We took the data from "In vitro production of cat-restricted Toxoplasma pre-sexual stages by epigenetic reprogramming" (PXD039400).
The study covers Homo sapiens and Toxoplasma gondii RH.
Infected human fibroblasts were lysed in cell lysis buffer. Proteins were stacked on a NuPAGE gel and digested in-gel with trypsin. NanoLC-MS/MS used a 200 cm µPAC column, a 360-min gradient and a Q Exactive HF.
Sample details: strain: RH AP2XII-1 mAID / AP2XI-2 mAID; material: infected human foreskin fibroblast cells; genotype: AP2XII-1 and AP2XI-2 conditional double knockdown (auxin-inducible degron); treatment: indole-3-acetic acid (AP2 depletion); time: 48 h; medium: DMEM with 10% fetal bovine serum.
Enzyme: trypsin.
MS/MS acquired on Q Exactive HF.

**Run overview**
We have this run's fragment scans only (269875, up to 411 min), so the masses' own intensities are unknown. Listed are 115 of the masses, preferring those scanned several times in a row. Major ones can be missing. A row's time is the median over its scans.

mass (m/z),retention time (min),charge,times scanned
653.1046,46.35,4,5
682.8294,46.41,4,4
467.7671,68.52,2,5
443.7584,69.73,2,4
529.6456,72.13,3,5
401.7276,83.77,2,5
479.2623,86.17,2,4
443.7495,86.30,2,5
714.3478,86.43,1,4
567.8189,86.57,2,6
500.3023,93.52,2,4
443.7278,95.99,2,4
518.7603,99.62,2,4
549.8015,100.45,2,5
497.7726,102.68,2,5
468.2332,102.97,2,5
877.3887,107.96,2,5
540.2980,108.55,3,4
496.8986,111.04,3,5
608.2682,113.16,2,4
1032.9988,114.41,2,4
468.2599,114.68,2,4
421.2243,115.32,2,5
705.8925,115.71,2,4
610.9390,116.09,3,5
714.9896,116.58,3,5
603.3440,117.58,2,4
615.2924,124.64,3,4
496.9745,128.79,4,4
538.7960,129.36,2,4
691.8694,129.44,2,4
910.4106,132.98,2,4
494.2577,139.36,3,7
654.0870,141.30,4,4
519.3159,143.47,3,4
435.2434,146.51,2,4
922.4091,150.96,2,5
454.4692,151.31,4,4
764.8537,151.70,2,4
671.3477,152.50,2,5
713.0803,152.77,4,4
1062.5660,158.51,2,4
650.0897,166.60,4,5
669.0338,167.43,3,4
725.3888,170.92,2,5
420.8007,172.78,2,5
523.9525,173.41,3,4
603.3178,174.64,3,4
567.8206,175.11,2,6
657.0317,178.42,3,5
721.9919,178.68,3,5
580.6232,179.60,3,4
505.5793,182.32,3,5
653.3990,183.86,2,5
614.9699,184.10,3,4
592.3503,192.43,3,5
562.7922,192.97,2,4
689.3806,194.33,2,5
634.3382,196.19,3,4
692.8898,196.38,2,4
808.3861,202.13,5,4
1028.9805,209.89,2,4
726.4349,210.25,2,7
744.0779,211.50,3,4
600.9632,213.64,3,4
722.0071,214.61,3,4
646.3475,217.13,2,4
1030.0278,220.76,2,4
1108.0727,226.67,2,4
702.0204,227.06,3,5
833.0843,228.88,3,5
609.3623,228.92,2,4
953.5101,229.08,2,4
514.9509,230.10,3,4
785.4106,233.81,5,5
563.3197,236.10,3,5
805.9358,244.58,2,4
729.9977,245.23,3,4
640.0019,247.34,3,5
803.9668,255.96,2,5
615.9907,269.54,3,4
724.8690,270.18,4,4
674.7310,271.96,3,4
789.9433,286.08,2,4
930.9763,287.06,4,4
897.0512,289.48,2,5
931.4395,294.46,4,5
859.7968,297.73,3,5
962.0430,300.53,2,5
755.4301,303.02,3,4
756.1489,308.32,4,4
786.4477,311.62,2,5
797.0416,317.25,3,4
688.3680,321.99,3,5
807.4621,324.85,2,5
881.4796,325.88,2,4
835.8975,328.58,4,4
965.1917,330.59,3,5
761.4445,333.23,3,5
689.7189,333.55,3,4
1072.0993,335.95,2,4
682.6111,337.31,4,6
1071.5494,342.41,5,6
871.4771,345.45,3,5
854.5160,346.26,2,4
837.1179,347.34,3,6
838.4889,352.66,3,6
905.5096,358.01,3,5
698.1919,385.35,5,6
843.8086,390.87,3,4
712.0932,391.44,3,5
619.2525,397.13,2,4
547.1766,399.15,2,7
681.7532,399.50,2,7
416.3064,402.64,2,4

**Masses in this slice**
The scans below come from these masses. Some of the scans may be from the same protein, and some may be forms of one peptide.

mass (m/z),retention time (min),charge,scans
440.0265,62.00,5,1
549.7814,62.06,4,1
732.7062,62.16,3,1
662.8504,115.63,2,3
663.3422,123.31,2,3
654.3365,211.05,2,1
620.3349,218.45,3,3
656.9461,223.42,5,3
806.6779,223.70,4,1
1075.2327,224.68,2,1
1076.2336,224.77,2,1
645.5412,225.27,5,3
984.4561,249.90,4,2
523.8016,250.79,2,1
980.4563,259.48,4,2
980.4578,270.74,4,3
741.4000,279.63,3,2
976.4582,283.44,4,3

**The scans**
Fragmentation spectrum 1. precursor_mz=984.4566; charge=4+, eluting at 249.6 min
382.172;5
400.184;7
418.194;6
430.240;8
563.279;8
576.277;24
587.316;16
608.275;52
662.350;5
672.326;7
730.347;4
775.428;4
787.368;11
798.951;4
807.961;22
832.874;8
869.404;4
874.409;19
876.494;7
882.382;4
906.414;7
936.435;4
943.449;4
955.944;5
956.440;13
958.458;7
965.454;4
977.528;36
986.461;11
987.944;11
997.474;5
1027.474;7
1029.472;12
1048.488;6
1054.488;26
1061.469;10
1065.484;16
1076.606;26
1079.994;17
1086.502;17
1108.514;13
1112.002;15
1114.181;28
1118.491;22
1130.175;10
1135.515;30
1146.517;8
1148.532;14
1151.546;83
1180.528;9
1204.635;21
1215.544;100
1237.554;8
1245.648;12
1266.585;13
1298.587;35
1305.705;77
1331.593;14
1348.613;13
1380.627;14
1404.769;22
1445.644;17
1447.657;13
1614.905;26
Matches:
  TSTGAIFNNAAQVWNHTFYFSSM(ox)KPPM(ox)SGGGGEPTGR, probability 0.99
Explained peaks:
430.240	y4+
730.347	y8+
787.368	y9+
874.409	y10+
1118.491	y12+
1215.544	y13+
608.275	y13++
672.326	y14++
832.874	y17++
987.944	y19++
1061.469	y20++
1112.002	y21++
1180.528	y22++
1237.554	y23++
1086.502	y30+++
1135.515	y31+++
418.194	b5+
906.414	b9+
1048.488	b11+
1054.488	y12-CH4SO+
1151.546	y13-CH4SO+
576.277	y13-CH4SO++
955.944	y19-CH4SO++
1029.472	y20-CH4SO++
1079.994	y21-CH4SO++
1148.532	y22-CH4SO++
400.184	b5-H2O+

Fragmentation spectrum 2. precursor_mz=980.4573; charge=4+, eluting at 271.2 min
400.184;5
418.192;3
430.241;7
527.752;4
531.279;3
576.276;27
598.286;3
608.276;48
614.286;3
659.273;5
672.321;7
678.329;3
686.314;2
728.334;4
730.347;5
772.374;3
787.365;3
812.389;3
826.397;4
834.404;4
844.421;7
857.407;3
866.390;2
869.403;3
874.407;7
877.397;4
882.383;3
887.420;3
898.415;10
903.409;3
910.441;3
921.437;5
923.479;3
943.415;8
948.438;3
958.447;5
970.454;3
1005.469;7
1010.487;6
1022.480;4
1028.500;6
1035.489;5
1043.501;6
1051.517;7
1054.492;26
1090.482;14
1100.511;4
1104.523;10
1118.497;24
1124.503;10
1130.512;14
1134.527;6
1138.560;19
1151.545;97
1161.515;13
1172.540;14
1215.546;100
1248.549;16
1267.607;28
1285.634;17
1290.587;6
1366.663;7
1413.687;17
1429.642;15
Compared with scan 1, the neutral mass is about 16.00 Da lighter. Recurring here: scan 1's y4+, y8+, y9+, y10+, y12+, y13+, y13++ and y14++. Shifted by that mass, divided by the ion's charge: that scan's y22++ to 1172.540.
Matches:
  TSTGAIFNNAAQVWNHTFYFSSMKPPM(ox)SGGGGEPTGR, probability 0.90
Explained peaks:
430.241	y4+
730.347	y8+
787.365	y9+
874.407	y10+
1118.497	y12+
1215.546	y13+
608.276	y13++
672.321	y14++
898.415	y18++
1172.540	y22++
418.192	b5+
531.279	b6+
598.286	y6-H2O+
1054.492	y12-CH4SO+
1151.545	y13-CH4SO+
576.276	y13-CH4SO++
400.184	b5-H2O+

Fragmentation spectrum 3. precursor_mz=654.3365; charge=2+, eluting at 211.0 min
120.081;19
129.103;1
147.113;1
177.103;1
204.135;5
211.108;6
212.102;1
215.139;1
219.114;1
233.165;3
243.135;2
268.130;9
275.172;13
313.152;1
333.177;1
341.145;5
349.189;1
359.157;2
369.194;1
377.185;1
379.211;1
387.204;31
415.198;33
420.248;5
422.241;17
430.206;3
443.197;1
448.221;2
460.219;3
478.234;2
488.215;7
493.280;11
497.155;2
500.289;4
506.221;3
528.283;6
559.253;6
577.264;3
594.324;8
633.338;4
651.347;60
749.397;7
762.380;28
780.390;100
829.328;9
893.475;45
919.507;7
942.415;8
Matches:
  LN(-nh3)GFIEGTAFAGK, probability 0.75
Explained peaks:
147.113	y1+
204.135	y2+
275.172	y3+
422.241	y4+
493.280	y5+
594.324	y6+
651.347	y7+
780.390	y8+
893.475	y9+
211.108	b2+
268.130	b3+
415.198	b4+
528.283	b5+
129.103	y1-H2O+
633.338	y7-H2O+
762.380	y8-H2O+
387.204	a4+
500.289	a5+
215.139	int IE-CO
219.114	int AF
243.135	int IE
359.157	int EGTA
377.185	int GTAF
120.081	F immonium

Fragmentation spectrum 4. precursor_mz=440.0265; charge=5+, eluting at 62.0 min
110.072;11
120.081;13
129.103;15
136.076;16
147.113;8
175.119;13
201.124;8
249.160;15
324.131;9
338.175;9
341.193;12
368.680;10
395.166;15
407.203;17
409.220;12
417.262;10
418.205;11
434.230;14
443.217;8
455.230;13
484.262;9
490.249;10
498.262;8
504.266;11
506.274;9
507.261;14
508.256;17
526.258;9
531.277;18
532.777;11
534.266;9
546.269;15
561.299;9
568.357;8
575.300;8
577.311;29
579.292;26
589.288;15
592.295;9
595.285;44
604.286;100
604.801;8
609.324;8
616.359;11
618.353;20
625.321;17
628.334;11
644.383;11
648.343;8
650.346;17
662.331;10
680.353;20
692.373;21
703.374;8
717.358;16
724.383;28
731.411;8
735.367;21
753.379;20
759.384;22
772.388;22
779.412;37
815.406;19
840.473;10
Matches:
  AHDALAPHISSETLQFHHGK, probability 0.99
Explained peaks:
147.113	y1+
341.193	y3+
625.321	y5+
753.379	y6+
484.262	y8++
592.295	y10++
324.131	b3+
395.166	b4+
508.256	b5+
579.292	b6+
407.203	b8++
507.261	b10++
129.103	y1-H2O+
368.680	y6-NH3++
490.249	b5-H2O+
498.262	b10-H2O++
110.072	H immonium
120.081	F immonium

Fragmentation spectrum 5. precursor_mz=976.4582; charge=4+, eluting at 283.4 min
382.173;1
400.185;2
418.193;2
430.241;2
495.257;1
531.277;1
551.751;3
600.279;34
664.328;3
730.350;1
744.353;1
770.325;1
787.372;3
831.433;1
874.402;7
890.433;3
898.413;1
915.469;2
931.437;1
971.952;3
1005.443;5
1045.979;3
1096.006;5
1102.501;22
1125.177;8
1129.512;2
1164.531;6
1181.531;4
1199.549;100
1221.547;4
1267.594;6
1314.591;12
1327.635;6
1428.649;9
Against scan 2, the neutral mass is about 16.00 Da lighter. Recurring here: scan 2's b5+, b6+, y4+, y8+, y9+ and y10+. Moved by the same mass, divided by the ion's charge: that scan's y12+ to 1102.501, y13+ to 1199.549, y13++ to 600.279, y14++ to 664.328, y22++ to 1164.531.
Matches:
  TSTGAIFNNAAQVWNHTFYFSSMKPPMSGGGGEPTGR, probability 0.90
Explained peaks:
430.241	y4+
730.350	y8+
787.372	y9+
874.402	y10+
1005.443	y11+
1102.501	y12+
551.751	y12++
1199.549	y13+
600.279	y13++
1327.635	y14+
664.328	y14++
971.952	y19++
1096.006	y21++
1164.531	y22++
1221.547	y23++
1314.591	y24++
418.193	b5+
531.277	b6+
1181.531	y13-H2O+
400.185	b5-H2O+

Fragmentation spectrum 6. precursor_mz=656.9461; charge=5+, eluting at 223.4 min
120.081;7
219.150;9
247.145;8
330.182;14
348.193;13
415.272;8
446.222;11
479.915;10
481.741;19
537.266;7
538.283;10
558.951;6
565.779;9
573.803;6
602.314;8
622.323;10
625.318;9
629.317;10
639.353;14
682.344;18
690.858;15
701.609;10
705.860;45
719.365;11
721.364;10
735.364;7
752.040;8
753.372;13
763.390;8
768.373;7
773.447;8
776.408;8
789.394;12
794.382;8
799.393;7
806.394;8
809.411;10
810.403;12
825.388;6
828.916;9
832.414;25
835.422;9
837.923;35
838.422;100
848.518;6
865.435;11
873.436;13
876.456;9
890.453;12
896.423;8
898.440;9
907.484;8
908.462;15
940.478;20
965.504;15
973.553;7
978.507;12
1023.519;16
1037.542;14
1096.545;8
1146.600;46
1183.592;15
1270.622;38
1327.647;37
Matches:
  VFTLPPLPYAHDALAPH(cam)ISSETLQFHHGK, probability 0.65
Explained peaks:
625.318	y5+
753.372	y6+
1096.545	y9+
1183.592	y10+
1270.622	y11+
789.394	y13++
837.923	y14++
558.951	y14+++
873.436	y15++
965.504	y17++
682.344	y18+++
838.422	y22+++
908.462	y24+++
978.507	y26+++
247.145	b2+
348.193	b3+
828.916	y14-H2O++
330.182	b3-H2O+
219.150	a2+
639.353	int PPLPYA
120.081	F immonium

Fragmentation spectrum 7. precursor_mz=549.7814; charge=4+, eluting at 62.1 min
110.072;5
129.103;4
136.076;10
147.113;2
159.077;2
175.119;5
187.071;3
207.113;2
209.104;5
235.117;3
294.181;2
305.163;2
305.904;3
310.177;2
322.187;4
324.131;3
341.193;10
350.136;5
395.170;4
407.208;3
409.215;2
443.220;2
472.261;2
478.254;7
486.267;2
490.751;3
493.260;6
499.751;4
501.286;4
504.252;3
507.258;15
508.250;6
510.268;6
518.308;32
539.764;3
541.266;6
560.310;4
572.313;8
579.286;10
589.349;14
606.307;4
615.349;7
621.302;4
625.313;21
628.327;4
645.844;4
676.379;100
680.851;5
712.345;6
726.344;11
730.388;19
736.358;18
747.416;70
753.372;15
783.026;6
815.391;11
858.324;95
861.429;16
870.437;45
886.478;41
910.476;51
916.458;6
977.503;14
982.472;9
Same neutral mass as scan 4, in a different charge state and at about the same time. Shared peaks include that scan's b5+, b6+, b8++, b10++, y1+, y3+, y5+ and y6+.
Matches:
  AHDALAPHISSETLQFHHGK, probability 0.99
Explained peaks:
147.113	y1+
341.193	y3+
478.254	y4+
625.313	y5+
753.372	y6+
209.104	b2+
324.131	b3+
395.170	b4+
508.250	b5+
579.286	b6+
407.208	b8++
507.258	b10++
129.103	y1-H2O+
736.358	y6-NH3+
539.764	y9-H2O++
110.072	H immonium

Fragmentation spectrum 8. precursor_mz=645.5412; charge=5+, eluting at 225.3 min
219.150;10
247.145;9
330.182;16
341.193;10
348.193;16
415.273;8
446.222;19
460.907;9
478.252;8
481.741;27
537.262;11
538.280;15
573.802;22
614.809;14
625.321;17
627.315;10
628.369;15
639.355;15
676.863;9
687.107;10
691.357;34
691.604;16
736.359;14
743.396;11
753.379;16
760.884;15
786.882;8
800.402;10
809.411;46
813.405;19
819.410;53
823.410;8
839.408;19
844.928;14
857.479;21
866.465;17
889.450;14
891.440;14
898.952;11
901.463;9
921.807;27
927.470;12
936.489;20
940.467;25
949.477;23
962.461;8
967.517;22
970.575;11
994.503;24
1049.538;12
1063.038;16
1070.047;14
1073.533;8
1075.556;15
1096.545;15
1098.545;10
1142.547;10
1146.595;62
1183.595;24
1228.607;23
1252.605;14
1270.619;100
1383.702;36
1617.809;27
Against scan 7, the neutral mass is about 1027.57 Da heavier. The peaks in common include scan 7's y3+, y4+, y5+ and y6+.
Matches:
  VFTLPPLPYAHDALAPHISSETLQFHHGK, probability 0.99
Explained peaks:
341.193	y3+
478.252	y4+
625.321	y5+
753.379	y6+
866.465	y7+
967.517	y8+
1096.545	y9+
1183.595	y10+
1270.619	y11+
1383.702	y12+
760.884	y13++
1617.809	y14+
809.411	y14++
844.928	y15++
901.463	y16++
994.503	y18++
1063.038	y19++
1098.545	y20++
1228.607	y22++
819.410	y22+++
889.450	y24+++
921.807	y25+++
247.145	b2+
348.193	b3+
736.359	y6-NH3+
1252.605	y11-H2O+
800.402	y14-H2O++
330.182	b3-H2O+
219.150	a2+
639.355	int PPLPYA

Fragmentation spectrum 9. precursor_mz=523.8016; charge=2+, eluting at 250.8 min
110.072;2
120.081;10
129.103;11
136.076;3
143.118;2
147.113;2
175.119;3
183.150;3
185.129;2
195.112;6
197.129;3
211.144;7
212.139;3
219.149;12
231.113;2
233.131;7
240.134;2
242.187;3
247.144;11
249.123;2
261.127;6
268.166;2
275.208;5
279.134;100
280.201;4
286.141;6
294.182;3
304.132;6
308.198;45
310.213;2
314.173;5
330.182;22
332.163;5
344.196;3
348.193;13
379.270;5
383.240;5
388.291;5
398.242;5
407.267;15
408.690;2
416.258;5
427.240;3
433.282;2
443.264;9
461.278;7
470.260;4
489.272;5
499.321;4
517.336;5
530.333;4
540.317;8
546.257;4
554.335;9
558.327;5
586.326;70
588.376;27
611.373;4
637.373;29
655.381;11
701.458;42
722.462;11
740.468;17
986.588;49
Matches:
  VFTLPPLPY, probability 0.99
Explained peaks:
279.134	y2+
489.272	y4+
586.326	y5+
247.144	b2+
348.193	b3+
461.278	b4+
558.327	b5+
655.381	b6+
330.182	b3-H2O+
443.264	b4-H2O+
540.317	b5-H2O+
637.373	b6-H2O+
219.149	a2+
433.282	a4+
530.333	a5+
183.150	int LP-CO
195.112	int PP
211.144	int LP
231.113	int FT-H2O
249.123	int FT
308.198	int LPP
120.081	F immonium
136.076	Y immonium

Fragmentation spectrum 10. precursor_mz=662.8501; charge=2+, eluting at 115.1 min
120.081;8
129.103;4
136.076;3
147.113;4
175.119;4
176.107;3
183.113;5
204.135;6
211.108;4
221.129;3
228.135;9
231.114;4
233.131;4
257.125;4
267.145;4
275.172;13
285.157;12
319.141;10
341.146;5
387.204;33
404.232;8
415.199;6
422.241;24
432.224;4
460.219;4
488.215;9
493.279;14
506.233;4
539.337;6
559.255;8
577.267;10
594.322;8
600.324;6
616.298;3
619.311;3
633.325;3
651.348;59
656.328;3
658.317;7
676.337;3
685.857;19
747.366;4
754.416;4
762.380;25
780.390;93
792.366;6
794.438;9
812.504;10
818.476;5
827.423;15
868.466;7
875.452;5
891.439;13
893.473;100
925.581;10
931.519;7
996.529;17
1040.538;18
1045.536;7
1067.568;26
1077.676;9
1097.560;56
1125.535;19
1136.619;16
Matches:
  LNGFIEGTAFAGK, probability 0.99
Explained peaks:
147.113	y1+
204.135	y2+
275.172	y3+
422.241	y4+
493.279	y5+
594.322	y6+
651.348	y7+
780.390	y8+
893.473	y9+
1040.538	y10+
1097.560	y11+
228.135	b2+
285.157	b3+
432.224	b4+
129.103	y1-H2O+
404.232	y4-H2O+
762.380	y8-H2O+
211.108	b2-NH3+
267.145	b3-H2O+
415.199	b4-NH3+
319.141	int NGF
120.081	F immonium

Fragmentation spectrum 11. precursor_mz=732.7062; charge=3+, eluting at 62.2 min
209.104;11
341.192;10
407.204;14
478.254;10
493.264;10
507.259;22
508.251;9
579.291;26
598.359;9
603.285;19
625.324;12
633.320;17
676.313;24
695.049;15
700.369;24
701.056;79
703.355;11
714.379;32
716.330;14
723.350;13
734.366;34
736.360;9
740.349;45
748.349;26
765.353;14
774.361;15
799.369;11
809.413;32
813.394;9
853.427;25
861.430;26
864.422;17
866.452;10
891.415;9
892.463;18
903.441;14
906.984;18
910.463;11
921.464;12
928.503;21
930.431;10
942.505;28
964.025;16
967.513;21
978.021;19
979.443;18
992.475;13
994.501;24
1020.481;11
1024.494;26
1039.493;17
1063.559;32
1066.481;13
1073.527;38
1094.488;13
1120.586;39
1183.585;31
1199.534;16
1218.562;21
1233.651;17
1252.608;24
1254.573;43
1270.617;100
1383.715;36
Same neutral mass as scan 7, at another charge and at about the same time. The peaks in common include that scan's b2+, b5+, b6+, b8++, b10++, y3+, y4+ and y5+.
Matches:
  AHDALAPHISSETLQFHHGK, probability 0.99
Explained peaks:
341.192	y3+
478.254	y4+
625.324	y5+
866.452	y7+
967.513	y8+
1183.585	y10+
1270.617	y11+
1383.715	y12+
809.413	y14++
994.501	y18++
209.104	b2+
508.251	b5+
579.291	b6+
813.394	b8+
407.204	b8++
507.259	b10++
736.360	y6-NH3+
1252.608	y11-H2O+
892.463	y16-H2O++

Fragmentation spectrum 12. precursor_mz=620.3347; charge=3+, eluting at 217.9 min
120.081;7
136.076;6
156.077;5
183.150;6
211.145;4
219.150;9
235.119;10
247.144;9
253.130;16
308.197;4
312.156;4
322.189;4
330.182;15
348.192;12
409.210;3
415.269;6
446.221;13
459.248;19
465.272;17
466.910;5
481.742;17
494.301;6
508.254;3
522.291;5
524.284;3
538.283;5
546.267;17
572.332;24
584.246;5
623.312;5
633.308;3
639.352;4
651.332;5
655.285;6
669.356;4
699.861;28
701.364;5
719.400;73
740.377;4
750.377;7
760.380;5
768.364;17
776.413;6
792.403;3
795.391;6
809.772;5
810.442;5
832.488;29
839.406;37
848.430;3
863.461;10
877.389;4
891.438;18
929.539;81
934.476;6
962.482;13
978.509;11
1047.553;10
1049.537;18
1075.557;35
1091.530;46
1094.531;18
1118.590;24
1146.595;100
Against scan 9, the neutral mass is about 812.39 Da heavier. Shared peaks include that scan's b2+ and b3+. Moved by the same mass: that scan's y2+ to 1091.530 (y10+ here).
Matches:
  VFTLPPLPYAHDALAPH, probability 0.99
Explained peaks:
156.077	y1+
253.130	y2+
623.312	y6+
760.380	y7+
1091.530	y10+
546.267	y10++
651.332	y12++
699.861	y13++
247.144	b2+
348.192	b3+
235.119	y2-H2O+
330.182	b3-H2O+
219.150	a2+
308.197	int LPP
584.246	int PYAHD
639.352	int PPLPYA
655.285	int PYAHDA
120.081	F immonium
136.076	Y immonium

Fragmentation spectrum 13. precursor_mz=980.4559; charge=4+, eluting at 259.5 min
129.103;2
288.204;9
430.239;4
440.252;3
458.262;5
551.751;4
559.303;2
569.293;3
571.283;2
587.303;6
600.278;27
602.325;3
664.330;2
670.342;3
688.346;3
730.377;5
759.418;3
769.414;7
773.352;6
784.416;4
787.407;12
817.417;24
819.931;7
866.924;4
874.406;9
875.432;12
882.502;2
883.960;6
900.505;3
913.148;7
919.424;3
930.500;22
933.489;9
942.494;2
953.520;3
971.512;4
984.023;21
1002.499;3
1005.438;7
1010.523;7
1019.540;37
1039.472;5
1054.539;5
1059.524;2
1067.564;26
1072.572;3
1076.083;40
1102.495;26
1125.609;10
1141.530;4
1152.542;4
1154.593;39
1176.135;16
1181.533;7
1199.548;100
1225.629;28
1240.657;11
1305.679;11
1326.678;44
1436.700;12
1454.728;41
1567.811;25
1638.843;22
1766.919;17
Relative to scan 1, this peptide measures about 16.00 Da lighter. The peaks in common include that scan's y4+ and y10+. Moved by the same mass, divided by the ion's charge: scan 1's y12+ to 1102.495, y13+ to 1199.548, y13++ to 600.278, y14++ to 664.330.
Matches:
  TSTGAIFNNAAQVWNHTFYFSSM(ox)KPPMSGGGGEPTGR, probability 0.60
Explained peaks:
430.239	y4+
874.406	y10+
1005.438	y11+
1102.495	y12+
551.751	y12++
1199.548	y13+
600.278	y13++
664.330	y14++
1181.533	y13-H2O+
Probable second peptide in the scan: LSKEETVLATVQALQTASHLSQQADLR (3+), giving y2+ 288.204, b4+ 458.262, b5+ 587.303, y5+ 602.325, y7+ 817.417, b8+ 900.505, y8+ 930.500, y9+ 1067.564, y10+ 1154.593, y11+ 1225.629, y12+ 1326.678, y13+ 1454.728, y14+ 1567.811, y16+ 1766.919

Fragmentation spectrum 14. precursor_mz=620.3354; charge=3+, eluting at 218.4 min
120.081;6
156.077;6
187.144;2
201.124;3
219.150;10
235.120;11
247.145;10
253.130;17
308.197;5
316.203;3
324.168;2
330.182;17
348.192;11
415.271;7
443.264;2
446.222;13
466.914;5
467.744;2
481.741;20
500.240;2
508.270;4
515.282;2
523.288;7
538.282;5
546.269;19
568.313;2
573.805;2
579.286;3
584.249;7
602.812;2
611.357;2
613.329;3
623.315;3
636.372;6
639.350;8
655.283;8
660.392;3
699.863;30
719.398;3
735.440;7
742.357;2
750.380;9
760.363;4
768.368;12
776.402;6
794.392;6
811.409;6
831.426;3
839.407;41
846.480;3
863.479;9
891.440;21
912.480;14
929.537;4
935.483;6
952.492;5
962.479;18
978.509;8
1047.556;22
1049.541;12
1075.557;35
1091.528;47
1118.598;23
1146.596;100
The same precursor as scan 12. The peaks in common include scan 12's b2+, b3+, y1+, y2+, y6+, y10+, y10++ and y13++.
Matches:
  VFTLPPLPYAHDALAPH, probability 0.99
Explained peaks:
156.077	y1+
253.130	y2+
324.168	y3+
623.315	y6+
1091.528	y10+
546.269	y10++
602.812	y11++
699.863	y13++
247.145	b2+
348.192	b3+
235.120	y2-H2O+
742.357	y7-H2O+
330.182	b3-H2O+
443.264	b4-H2O+
219.150	a2+
308.197	int LPP
568.313	int PPLPY
584.249	int PYAHD
639.350	int PPLPYA
655.283	int PYAHDA
120.081	F immonium

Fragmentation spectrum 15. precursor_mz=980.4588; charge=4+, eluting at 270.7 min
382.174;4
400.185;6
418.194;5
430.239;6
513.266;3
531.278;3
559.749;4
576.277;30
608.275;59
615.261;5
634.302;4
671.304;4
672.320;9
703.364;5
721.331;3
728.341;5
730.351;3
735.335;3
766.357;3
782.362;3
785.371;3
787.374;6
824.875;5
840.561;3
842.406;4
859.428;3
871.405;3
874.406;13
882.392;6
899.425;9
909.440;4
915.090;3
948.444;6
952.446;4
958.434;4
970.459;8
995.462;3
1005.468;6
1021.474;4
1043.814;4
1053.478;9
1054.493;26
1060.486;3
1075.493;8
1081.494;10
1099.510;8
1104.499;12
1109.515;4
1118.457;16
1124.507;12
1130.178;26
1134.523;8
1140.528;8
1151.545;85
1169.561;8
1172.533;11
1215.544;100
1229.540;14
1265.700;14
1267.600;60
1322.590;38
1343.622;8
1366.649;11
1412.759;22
The same precursor as scan 2. The peaks in common include that scan's y4+, y8+, y9+, y10+, y13+, y13++, y14++ and y22++.
Matches:
  TSTGAIFNNAAQVWNHTFYFSSMKPPM(ox)SGGGGEPTGR, probability 0.90
Explained peaks:
430.239	y4+
730.351	y8+
787.374	y9+
874.406	y10+
559.749	y12++
1215.544	y13+
608.275	y13++
1343.622	y14+
672.320	y14++
824.875	y17++
1053.478	y20++
1172.533	y22++
1229.540	y23++
1322.590	y24++
915.090	y25+++
1130.178	y31+++
418.194	b5+
531.278	b6+
1054.493	y12-CH4SO+
1151.545	y13-CH4SO+
576.277	y13-CH4SO++
1021.474	y20-CH4SO++
1140.528	y22-CH4SO++
400.185	b5-H2O+
513.266	b6-H2O+

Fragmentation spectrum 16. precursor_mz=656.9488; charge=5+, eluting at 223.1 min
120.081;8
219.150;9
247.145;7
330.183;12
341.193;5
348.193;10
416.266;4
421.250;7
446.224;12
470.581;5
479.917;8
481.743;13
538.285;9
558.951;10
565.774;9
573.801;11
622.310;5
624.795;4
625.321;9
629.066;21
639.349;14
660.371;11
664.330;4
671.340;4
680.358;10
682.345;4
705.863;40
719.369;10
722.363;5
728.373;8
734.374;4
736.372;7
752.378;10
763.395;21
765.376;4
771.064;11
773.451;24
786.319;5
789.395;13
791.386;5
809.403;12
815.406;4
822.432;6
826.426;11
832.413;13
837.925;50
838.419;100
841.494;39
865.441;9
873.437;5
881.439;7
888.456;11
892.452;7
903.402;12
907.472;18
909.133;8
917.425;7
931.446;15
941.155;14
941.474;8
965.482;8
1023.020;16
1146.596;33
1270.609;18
Matches:
  VFTLPPLPYAHDALAPH(cam)ISSETLQFHHGK, probability 0.35
Explained peaks:
341.193	y3+
625.321	y5+
1270.609	y11+
789.395	y13++
837.925	y14++
558.951	y14+++
873.437	y15++
1023.020	y18++
682.345	y18+++
838.419	y22+++
247.145	b2+
348.193	b3+
330.183	b3-H2O+
219.150	a2+
639.349	int PPLPYA
120.081	F immonium

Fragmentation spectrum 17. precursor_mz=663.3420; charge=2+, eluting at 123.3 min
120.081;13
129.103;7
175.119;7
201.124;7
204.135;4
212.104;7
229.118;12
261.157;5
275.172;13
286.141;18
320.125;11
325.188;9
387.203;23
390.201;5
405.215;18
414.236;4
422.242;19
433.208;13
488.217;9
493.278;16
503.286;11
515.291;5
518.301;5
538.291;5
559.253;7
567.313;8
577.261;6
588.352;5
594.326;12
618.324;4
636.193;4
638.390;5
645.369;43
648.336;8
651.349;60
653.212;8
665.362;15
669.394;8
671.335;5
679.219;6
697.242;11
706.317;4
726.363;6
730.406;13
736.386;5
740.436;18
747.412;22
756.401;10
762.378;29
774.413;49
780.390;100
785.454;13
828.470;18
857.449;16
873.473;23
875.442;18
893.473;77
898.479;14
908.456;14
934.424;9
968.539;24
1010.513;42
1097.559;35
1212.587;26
Compared with scan 10, this peptide measures about 0.98 Da heavier. Shared peaks include scan 10's y3+, y4+, y5+, y6+, y7+, y8+, y9+ and y11+. Shifted by that mass: that scan's b2+ to 229.118, b3+ to 286.141, b4+ to 433.208.
Matches:
  LN(deam)GFIEGTAFAGK, probability 0.99
Explained peaks:
204.135	y2+
275.172	y3+
422.242	y4+
493.278	y5+
594.326	y6+
651.349	y7+
780.390	y8+
893.473	y9+
1097.559	y11+
1212.587	y12+
229.118	b2+
286.141	b3+
433.208	b4+
129.103	y1-H2O+
405.215	y4-NH3+
762.378	y8-H2O+
201.124	a2+
320.125	int N(deam)GF
390.201	int FIE
120.081	F immonium

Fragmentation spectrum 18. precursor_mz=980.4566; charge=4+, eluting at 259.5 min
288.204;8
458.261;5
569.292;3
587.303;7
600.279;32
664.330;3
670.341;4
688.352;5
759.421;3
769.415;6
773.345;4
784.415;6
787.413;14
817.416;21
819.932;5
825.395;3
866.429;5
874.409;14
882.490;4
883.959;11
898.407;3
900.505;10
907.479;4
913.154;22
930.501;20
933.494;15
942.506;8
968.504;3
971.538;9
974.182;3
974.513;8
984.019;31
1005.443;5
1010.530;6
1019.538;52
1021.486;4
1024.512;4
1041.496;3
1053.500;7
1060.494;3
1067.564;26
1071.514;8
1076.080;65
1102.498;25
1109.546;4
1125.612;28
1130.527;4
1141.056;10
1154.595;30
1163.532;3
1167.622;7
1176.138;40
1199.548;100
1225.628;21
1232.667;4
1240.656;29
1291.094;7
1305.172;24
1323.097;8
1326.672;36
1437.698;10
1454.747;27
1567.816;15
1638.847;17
Against scan 1, this peptide measures about 16.00 Da lighter. Shared peaks include scan 1's y10+. Shifted by that mass, divided by the ion's charge: that scan's y12+ to 1102.498, y13+ to 1199.548, y13++ to 600.279, y14++ to 664.330.
Matches:
  TSTGAIFNNAAQVWNHTFYFSSM(ox)KPPMSGGGGEPTGR, probability 0.60
Explained peaks:
874.409	y10+
1005.443	y11+
1102.498	y12+
1199.548	y13+
600.279	y13++
664.330	y14++
898.407	y18++
1163.532	y22-H2O++
1053.500	b19-H2O++
Probable second peptide in the scan: LSKEETVLATVQALQTASHLSQQADLR (3+), giving y2+ 288.204, b4+ 458.261, b5+ 587.303, b6+ 688.352, y7+ 817.416, b8+ 900.505, y8+ 930.501, b9+ 971.538, y9+ 1067.564, y10+ 1154.595, y11+ 1225.628, y12+ 1326.672, y13+ 1454.747, y14+ 1567.816

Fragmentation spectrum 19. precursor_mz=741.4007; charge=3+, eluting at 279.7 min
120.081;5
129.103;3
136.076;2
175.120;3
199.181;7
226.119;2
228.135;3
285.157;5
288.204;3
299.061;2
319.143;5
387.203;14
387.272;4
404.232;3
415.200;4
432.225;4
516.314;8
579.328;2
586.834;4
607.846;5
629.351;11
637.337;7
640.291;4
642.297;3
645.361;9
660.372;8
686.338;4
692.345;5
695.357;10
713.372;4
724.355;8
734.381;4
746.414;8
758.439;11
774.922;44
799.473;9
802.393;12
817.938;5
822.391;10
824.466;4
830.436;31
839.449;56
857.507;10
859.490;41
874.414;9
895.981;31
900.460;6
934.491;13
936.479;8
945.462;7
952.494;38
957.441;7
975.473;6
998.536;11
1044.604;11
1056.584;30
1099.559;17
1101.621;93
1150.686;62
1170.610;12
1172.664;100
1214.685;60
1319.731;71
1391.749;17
Compared with scan 10, the neutral mass is about 897.49 Da heavier. Recurring here: that scan's b2+, b3+ and b4+. Moved by the same mass: that scan's y1+ to 1044.604 (y8+ here), y2+ to 1101.621 (y9+ here), y3+ to 1172.664 (y10+ here), y4+ to 1319.731 (y11+ here).
Matches:
  LNGFIEGTAFAGK(cam)TLEEVIR, probability 0.90
Explained peaks:
175.120	y1+
288.204	y2+
387.272	y3+
516.314	y4+
645.361	y5+
758.439	y6+
859.490	y7+
1044.604	y8+
1101.621	y9+
1172.664	y10+
586.834	y10++
1319.731	y11+
660.372	y11++
746.414	y13++
774.922	y14++
839.449	y15++
895.981	y16++
228.135	b2+
285.157	b3+
432.225	b4+
830.436	y15-H2O++
415.200	b4-NH3+
713.372	b7-H2O+
404.232	a4+
319.143	int NGF
120.081	F immonium

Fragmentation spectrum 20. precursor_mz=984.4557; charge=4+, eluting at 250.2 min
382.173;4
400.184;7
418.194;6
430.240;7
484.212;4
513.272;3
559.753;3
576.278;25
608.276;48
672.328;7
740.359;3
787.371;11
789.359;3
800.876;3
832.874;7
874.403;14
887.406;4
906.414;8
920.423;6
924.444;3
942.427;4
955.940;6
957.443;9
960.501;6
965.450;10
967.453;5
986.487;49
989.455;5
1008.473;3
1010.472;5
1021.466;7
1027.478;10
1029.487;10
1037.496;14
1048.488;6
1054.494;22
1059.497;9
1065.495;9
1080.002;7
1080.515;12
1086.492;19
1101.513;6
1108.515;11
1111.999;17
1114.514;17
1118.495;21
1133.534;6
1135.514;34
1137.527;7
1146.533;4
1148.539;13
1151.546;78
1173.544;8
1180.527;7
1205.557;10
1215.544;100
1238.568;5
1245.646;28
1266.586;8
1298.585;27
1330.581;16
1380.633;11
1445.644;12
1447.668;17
The same precursor as scan 1. Shared peaks include scan 1's y13+, y13++, y14++, y17++, y21++, y22++, y30+++ and y31+++.
Matches:
  TSTGAIFNNAAQVWNHTFYFSSM(ox)KPPM(ox)SGGGGEPTGR, probability 0.90
Explained peaks:
430.240	y4+
787.371	y9+
874.403	y10+
1118.495	y12+
559.753	y12++
1215.544	y13+
608.276	y13++
672.328	y14++
789.359	y16++
832.874	y17++
1111.999	y21++
1180.527	y22++
1330.581	y24++
920.423	y25+++
1010.472	y28+++
1086.492	y30+++
1135.514	y31+++
418.194	b5+
957.443	y11-CH4SO+
1054.494	y12-CH4SO+
1151.546	y13-CH4SO+
576.278	y13-CH4SO++
800.876	y17-CH4SO++
1080.002	y21-CH4SO++
1298.585	y24-CH4SO++
400.184	b5-H2O+
513.272	b6-H2O+

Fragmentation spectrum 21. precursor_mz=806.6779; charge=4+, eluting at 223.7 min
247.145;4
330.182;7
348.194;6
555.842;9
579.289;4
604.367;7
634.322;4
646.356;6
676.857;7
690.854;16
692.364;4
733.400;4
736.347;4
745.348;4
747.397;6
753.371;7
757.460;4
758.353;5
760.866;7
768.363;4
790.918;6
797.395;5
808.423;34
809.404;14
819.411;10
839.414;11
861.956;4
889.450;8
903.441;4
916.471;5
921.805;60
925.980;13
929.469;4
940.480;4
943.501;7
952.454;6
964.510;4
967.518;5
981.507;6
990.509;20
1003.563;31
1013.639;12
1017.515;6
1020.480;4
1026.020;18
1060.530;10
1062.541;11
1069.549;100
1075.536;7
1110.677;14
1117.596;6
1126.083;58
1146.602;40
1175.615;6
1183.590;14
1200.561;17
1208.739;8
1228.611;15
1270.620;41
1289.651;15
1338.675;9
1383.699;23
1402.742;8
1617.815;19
Same neutral mass as scan 8, at another charge, but 2 min earlier. The peaks in common include scan 8's y11+, y12+, y14+, y14++, y22++, y22+++, y24+++ and y25+++.
Matches:
  VFTLPPLPYAHDALAPHISSETLQFHHGK, probability 0.90
Explained peaks:
753.371	y6+
967.518	y8+
1183.590	y10+
1270.620	y11+
1383.699	y12+
692.364	y12++
1617.815	y14+
809.404	y14++
1228.611	y22++
819.411	y22+++
889.450	y24+++
921.805	y25+++
247.145	b2+
348.194	b3+
736.347	y6-NH3+
330.182	b3-H2O+

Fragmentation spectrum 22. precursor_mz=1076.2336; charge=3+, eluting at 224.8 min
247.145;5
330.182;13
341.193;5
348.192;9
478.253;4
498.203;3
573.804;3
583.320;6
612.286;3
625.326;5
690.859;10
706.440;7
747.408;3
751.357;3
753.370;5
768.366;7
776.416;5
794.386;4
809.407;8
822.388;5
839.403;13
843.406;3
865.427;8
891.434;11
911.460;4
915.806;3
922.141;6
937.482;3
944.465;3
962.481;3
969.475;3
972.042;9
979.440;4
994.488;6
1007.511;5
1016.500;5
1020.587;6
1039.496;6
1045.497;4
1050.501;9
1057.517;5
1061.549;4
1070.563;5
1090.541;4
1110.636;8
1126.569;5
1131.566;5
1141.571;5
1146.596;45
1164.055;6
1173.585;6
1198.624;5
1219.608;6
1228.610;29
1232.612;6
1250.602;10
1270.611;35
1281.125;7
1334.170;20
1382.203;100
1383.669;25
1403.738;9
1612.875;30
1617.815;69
Matches:
  VFTLPPLPYAHDALAPHISSETLQFHHGK isolated at M+3, probability 0.90
Explained peaks:
341.193	y3+
478.253	y4+
625.326	y5+
1270.611	y11+
1617.815	y14+
809.407	y14++
1228.610	y22++
1382.203	y25++
247.145	b2+
348.192	b3+
1219.608	y22-H2O++
330.182	b3-H2O+

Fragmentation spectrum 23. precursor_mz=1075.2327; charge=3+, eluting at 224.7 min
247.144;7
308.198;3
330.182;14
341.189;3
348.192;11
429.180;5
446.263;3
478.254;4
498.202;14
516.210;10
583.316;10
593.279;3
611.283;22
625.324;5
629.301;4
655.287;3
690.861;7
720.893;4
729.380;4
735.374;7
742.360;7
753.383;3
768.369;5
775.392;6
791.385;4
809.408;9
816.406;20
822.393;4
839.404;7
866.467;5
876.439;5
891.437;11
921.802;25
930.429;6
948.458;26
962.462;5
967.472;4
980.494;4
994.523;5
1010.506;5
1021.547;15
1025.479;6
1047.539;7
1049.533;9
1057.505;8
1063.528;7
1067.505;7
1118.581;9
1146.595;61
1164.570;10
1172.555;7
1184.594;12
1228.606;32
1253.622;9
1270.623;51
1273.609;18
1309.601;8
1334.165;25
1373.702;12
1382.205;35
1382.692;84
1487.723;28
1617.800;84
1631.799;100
The same neutral mass as scan 21, at another charge. Recurring here: that scan's b2+, b3+, y6+, y11+, y14+, y14++ and y22++.
Matches:
  VFTLPPLPYAHDALAPHISSETLQFHHGK, probability 0.90
Explained peaks:
341.189	y3+
478.254	y4+
625.324	y5+
753.383	y6+
866.467	y7+
1270.623	y11+
1617.800	y14+
809.408	y14++
1228.606	y22++
1382.205	y25++
247.144	b2+
348.192	b3+
1373.702	b25++
330.182	b3-H2O+
308.198	int LPP
655.287	int PYAHDA

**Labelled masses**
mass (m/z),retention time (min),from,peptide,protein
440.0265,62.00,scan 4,AHDALAPHISSETLQFHHGK,Superoxide dismutase (A0A0F7V5R2)
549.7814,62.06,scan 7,AHDALAPHISSETLQFHHGK,Superoxide dismutase (A0A0F7V5R2)
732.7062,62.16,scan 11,AHDALAPHISSETLQFHHGK,Superoxide dismutase (A0A0F7V5R2)
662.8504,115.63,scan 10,LNGFIEGTAFAGK,Superoxide dismutase (A0A0F7V5R2)
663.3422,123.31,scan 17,LN(deam)GFIEGTAFAGK,Superoxide dismutase (A0A0F7V5R2)
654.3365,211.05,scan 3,LN(-nh3)GFIEGTAFAGK (uncertain),"Superoxide dismutase (A0A0F7V5R2), if the peptide is right"
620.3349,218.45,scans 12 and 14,VFTLPPLPYAHDALAPH,Superoxide dismutase (A0A0F7V5R2)
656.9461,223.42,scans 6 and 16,VFTLPPLPYAHDALAPH(cam)ISSETLQFHHGK (uncertain),"Superoxide dismutase (A0A0F7V5R2), if the peptide is right"
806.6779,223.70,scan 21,VFTLPPLPYAHDALAPHISSETLQFHHGK,Superoxide dismutase (A0A0F7V5R2)
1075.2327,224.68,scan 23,VFTLPPLPYAHDALAPHISSETLQFHHGK,Superoxide dismutase (A0A0F7V5R2)
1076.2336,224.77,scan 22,VFTLPPLPYAHDALAPHISSETLQFHHGK isolated at M+3,Superoxide dismutase (A0A0F7V5R2)
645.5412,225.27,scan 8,VFTLPPLPYAHDALAPHISSETLQFHHGK,Superoxide dismutase (A0A0F7V5R2)
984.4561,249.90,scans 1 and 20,TSTGAIFNNAAQVWNHTFYFSSM(ox)KPPM(ox)SGGGGEPTGR,Superoxide dismutase (A0A0F7V5R2)
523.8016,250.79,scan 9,VFTLPPLPY,Superoxide dismutase (A0A0F7V5R2)
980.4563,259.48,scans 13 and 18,TSTGAIFNNAAQVWNHTFYFSSM(ox)KPPMSGGGGEPTGR (uncertain),"Superoxide dismutase (A0A0F7V5R2), if the peptide is right"
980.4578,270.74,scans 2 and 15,TSTGAIFNNAAQVWNHTFYFSSMKPPM(ox)SGGGGEPTGR,Superoxide dismutase (A0A0F7V5R2)
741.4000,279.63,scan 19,LNGFIEGTAFAGK(cam)TLEEVIR,Superoxide dismutase (A0A0F7V5R2)
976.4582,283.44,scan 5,TSTGAIFNNAAQVWNHTFYFSSMKPPMSGGGGEPTGR,Superoxide dismutase (A0A0F7V5R2)

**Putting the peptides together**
- Scans 1, 2, 4, 5, 7, 8, 9, 10, 11, 12, 14, 15, 17, 19, 20, 21, 22 and 23: 7 peptides of Superoxide dismutase (BN1205_101410, A0A0F7V5R2, Toxoplasma gondii). These scans cover residues 2-30 and 39-95 of its 201 residues. Scans 3, 6, 13, 16 and 18 may belong here too.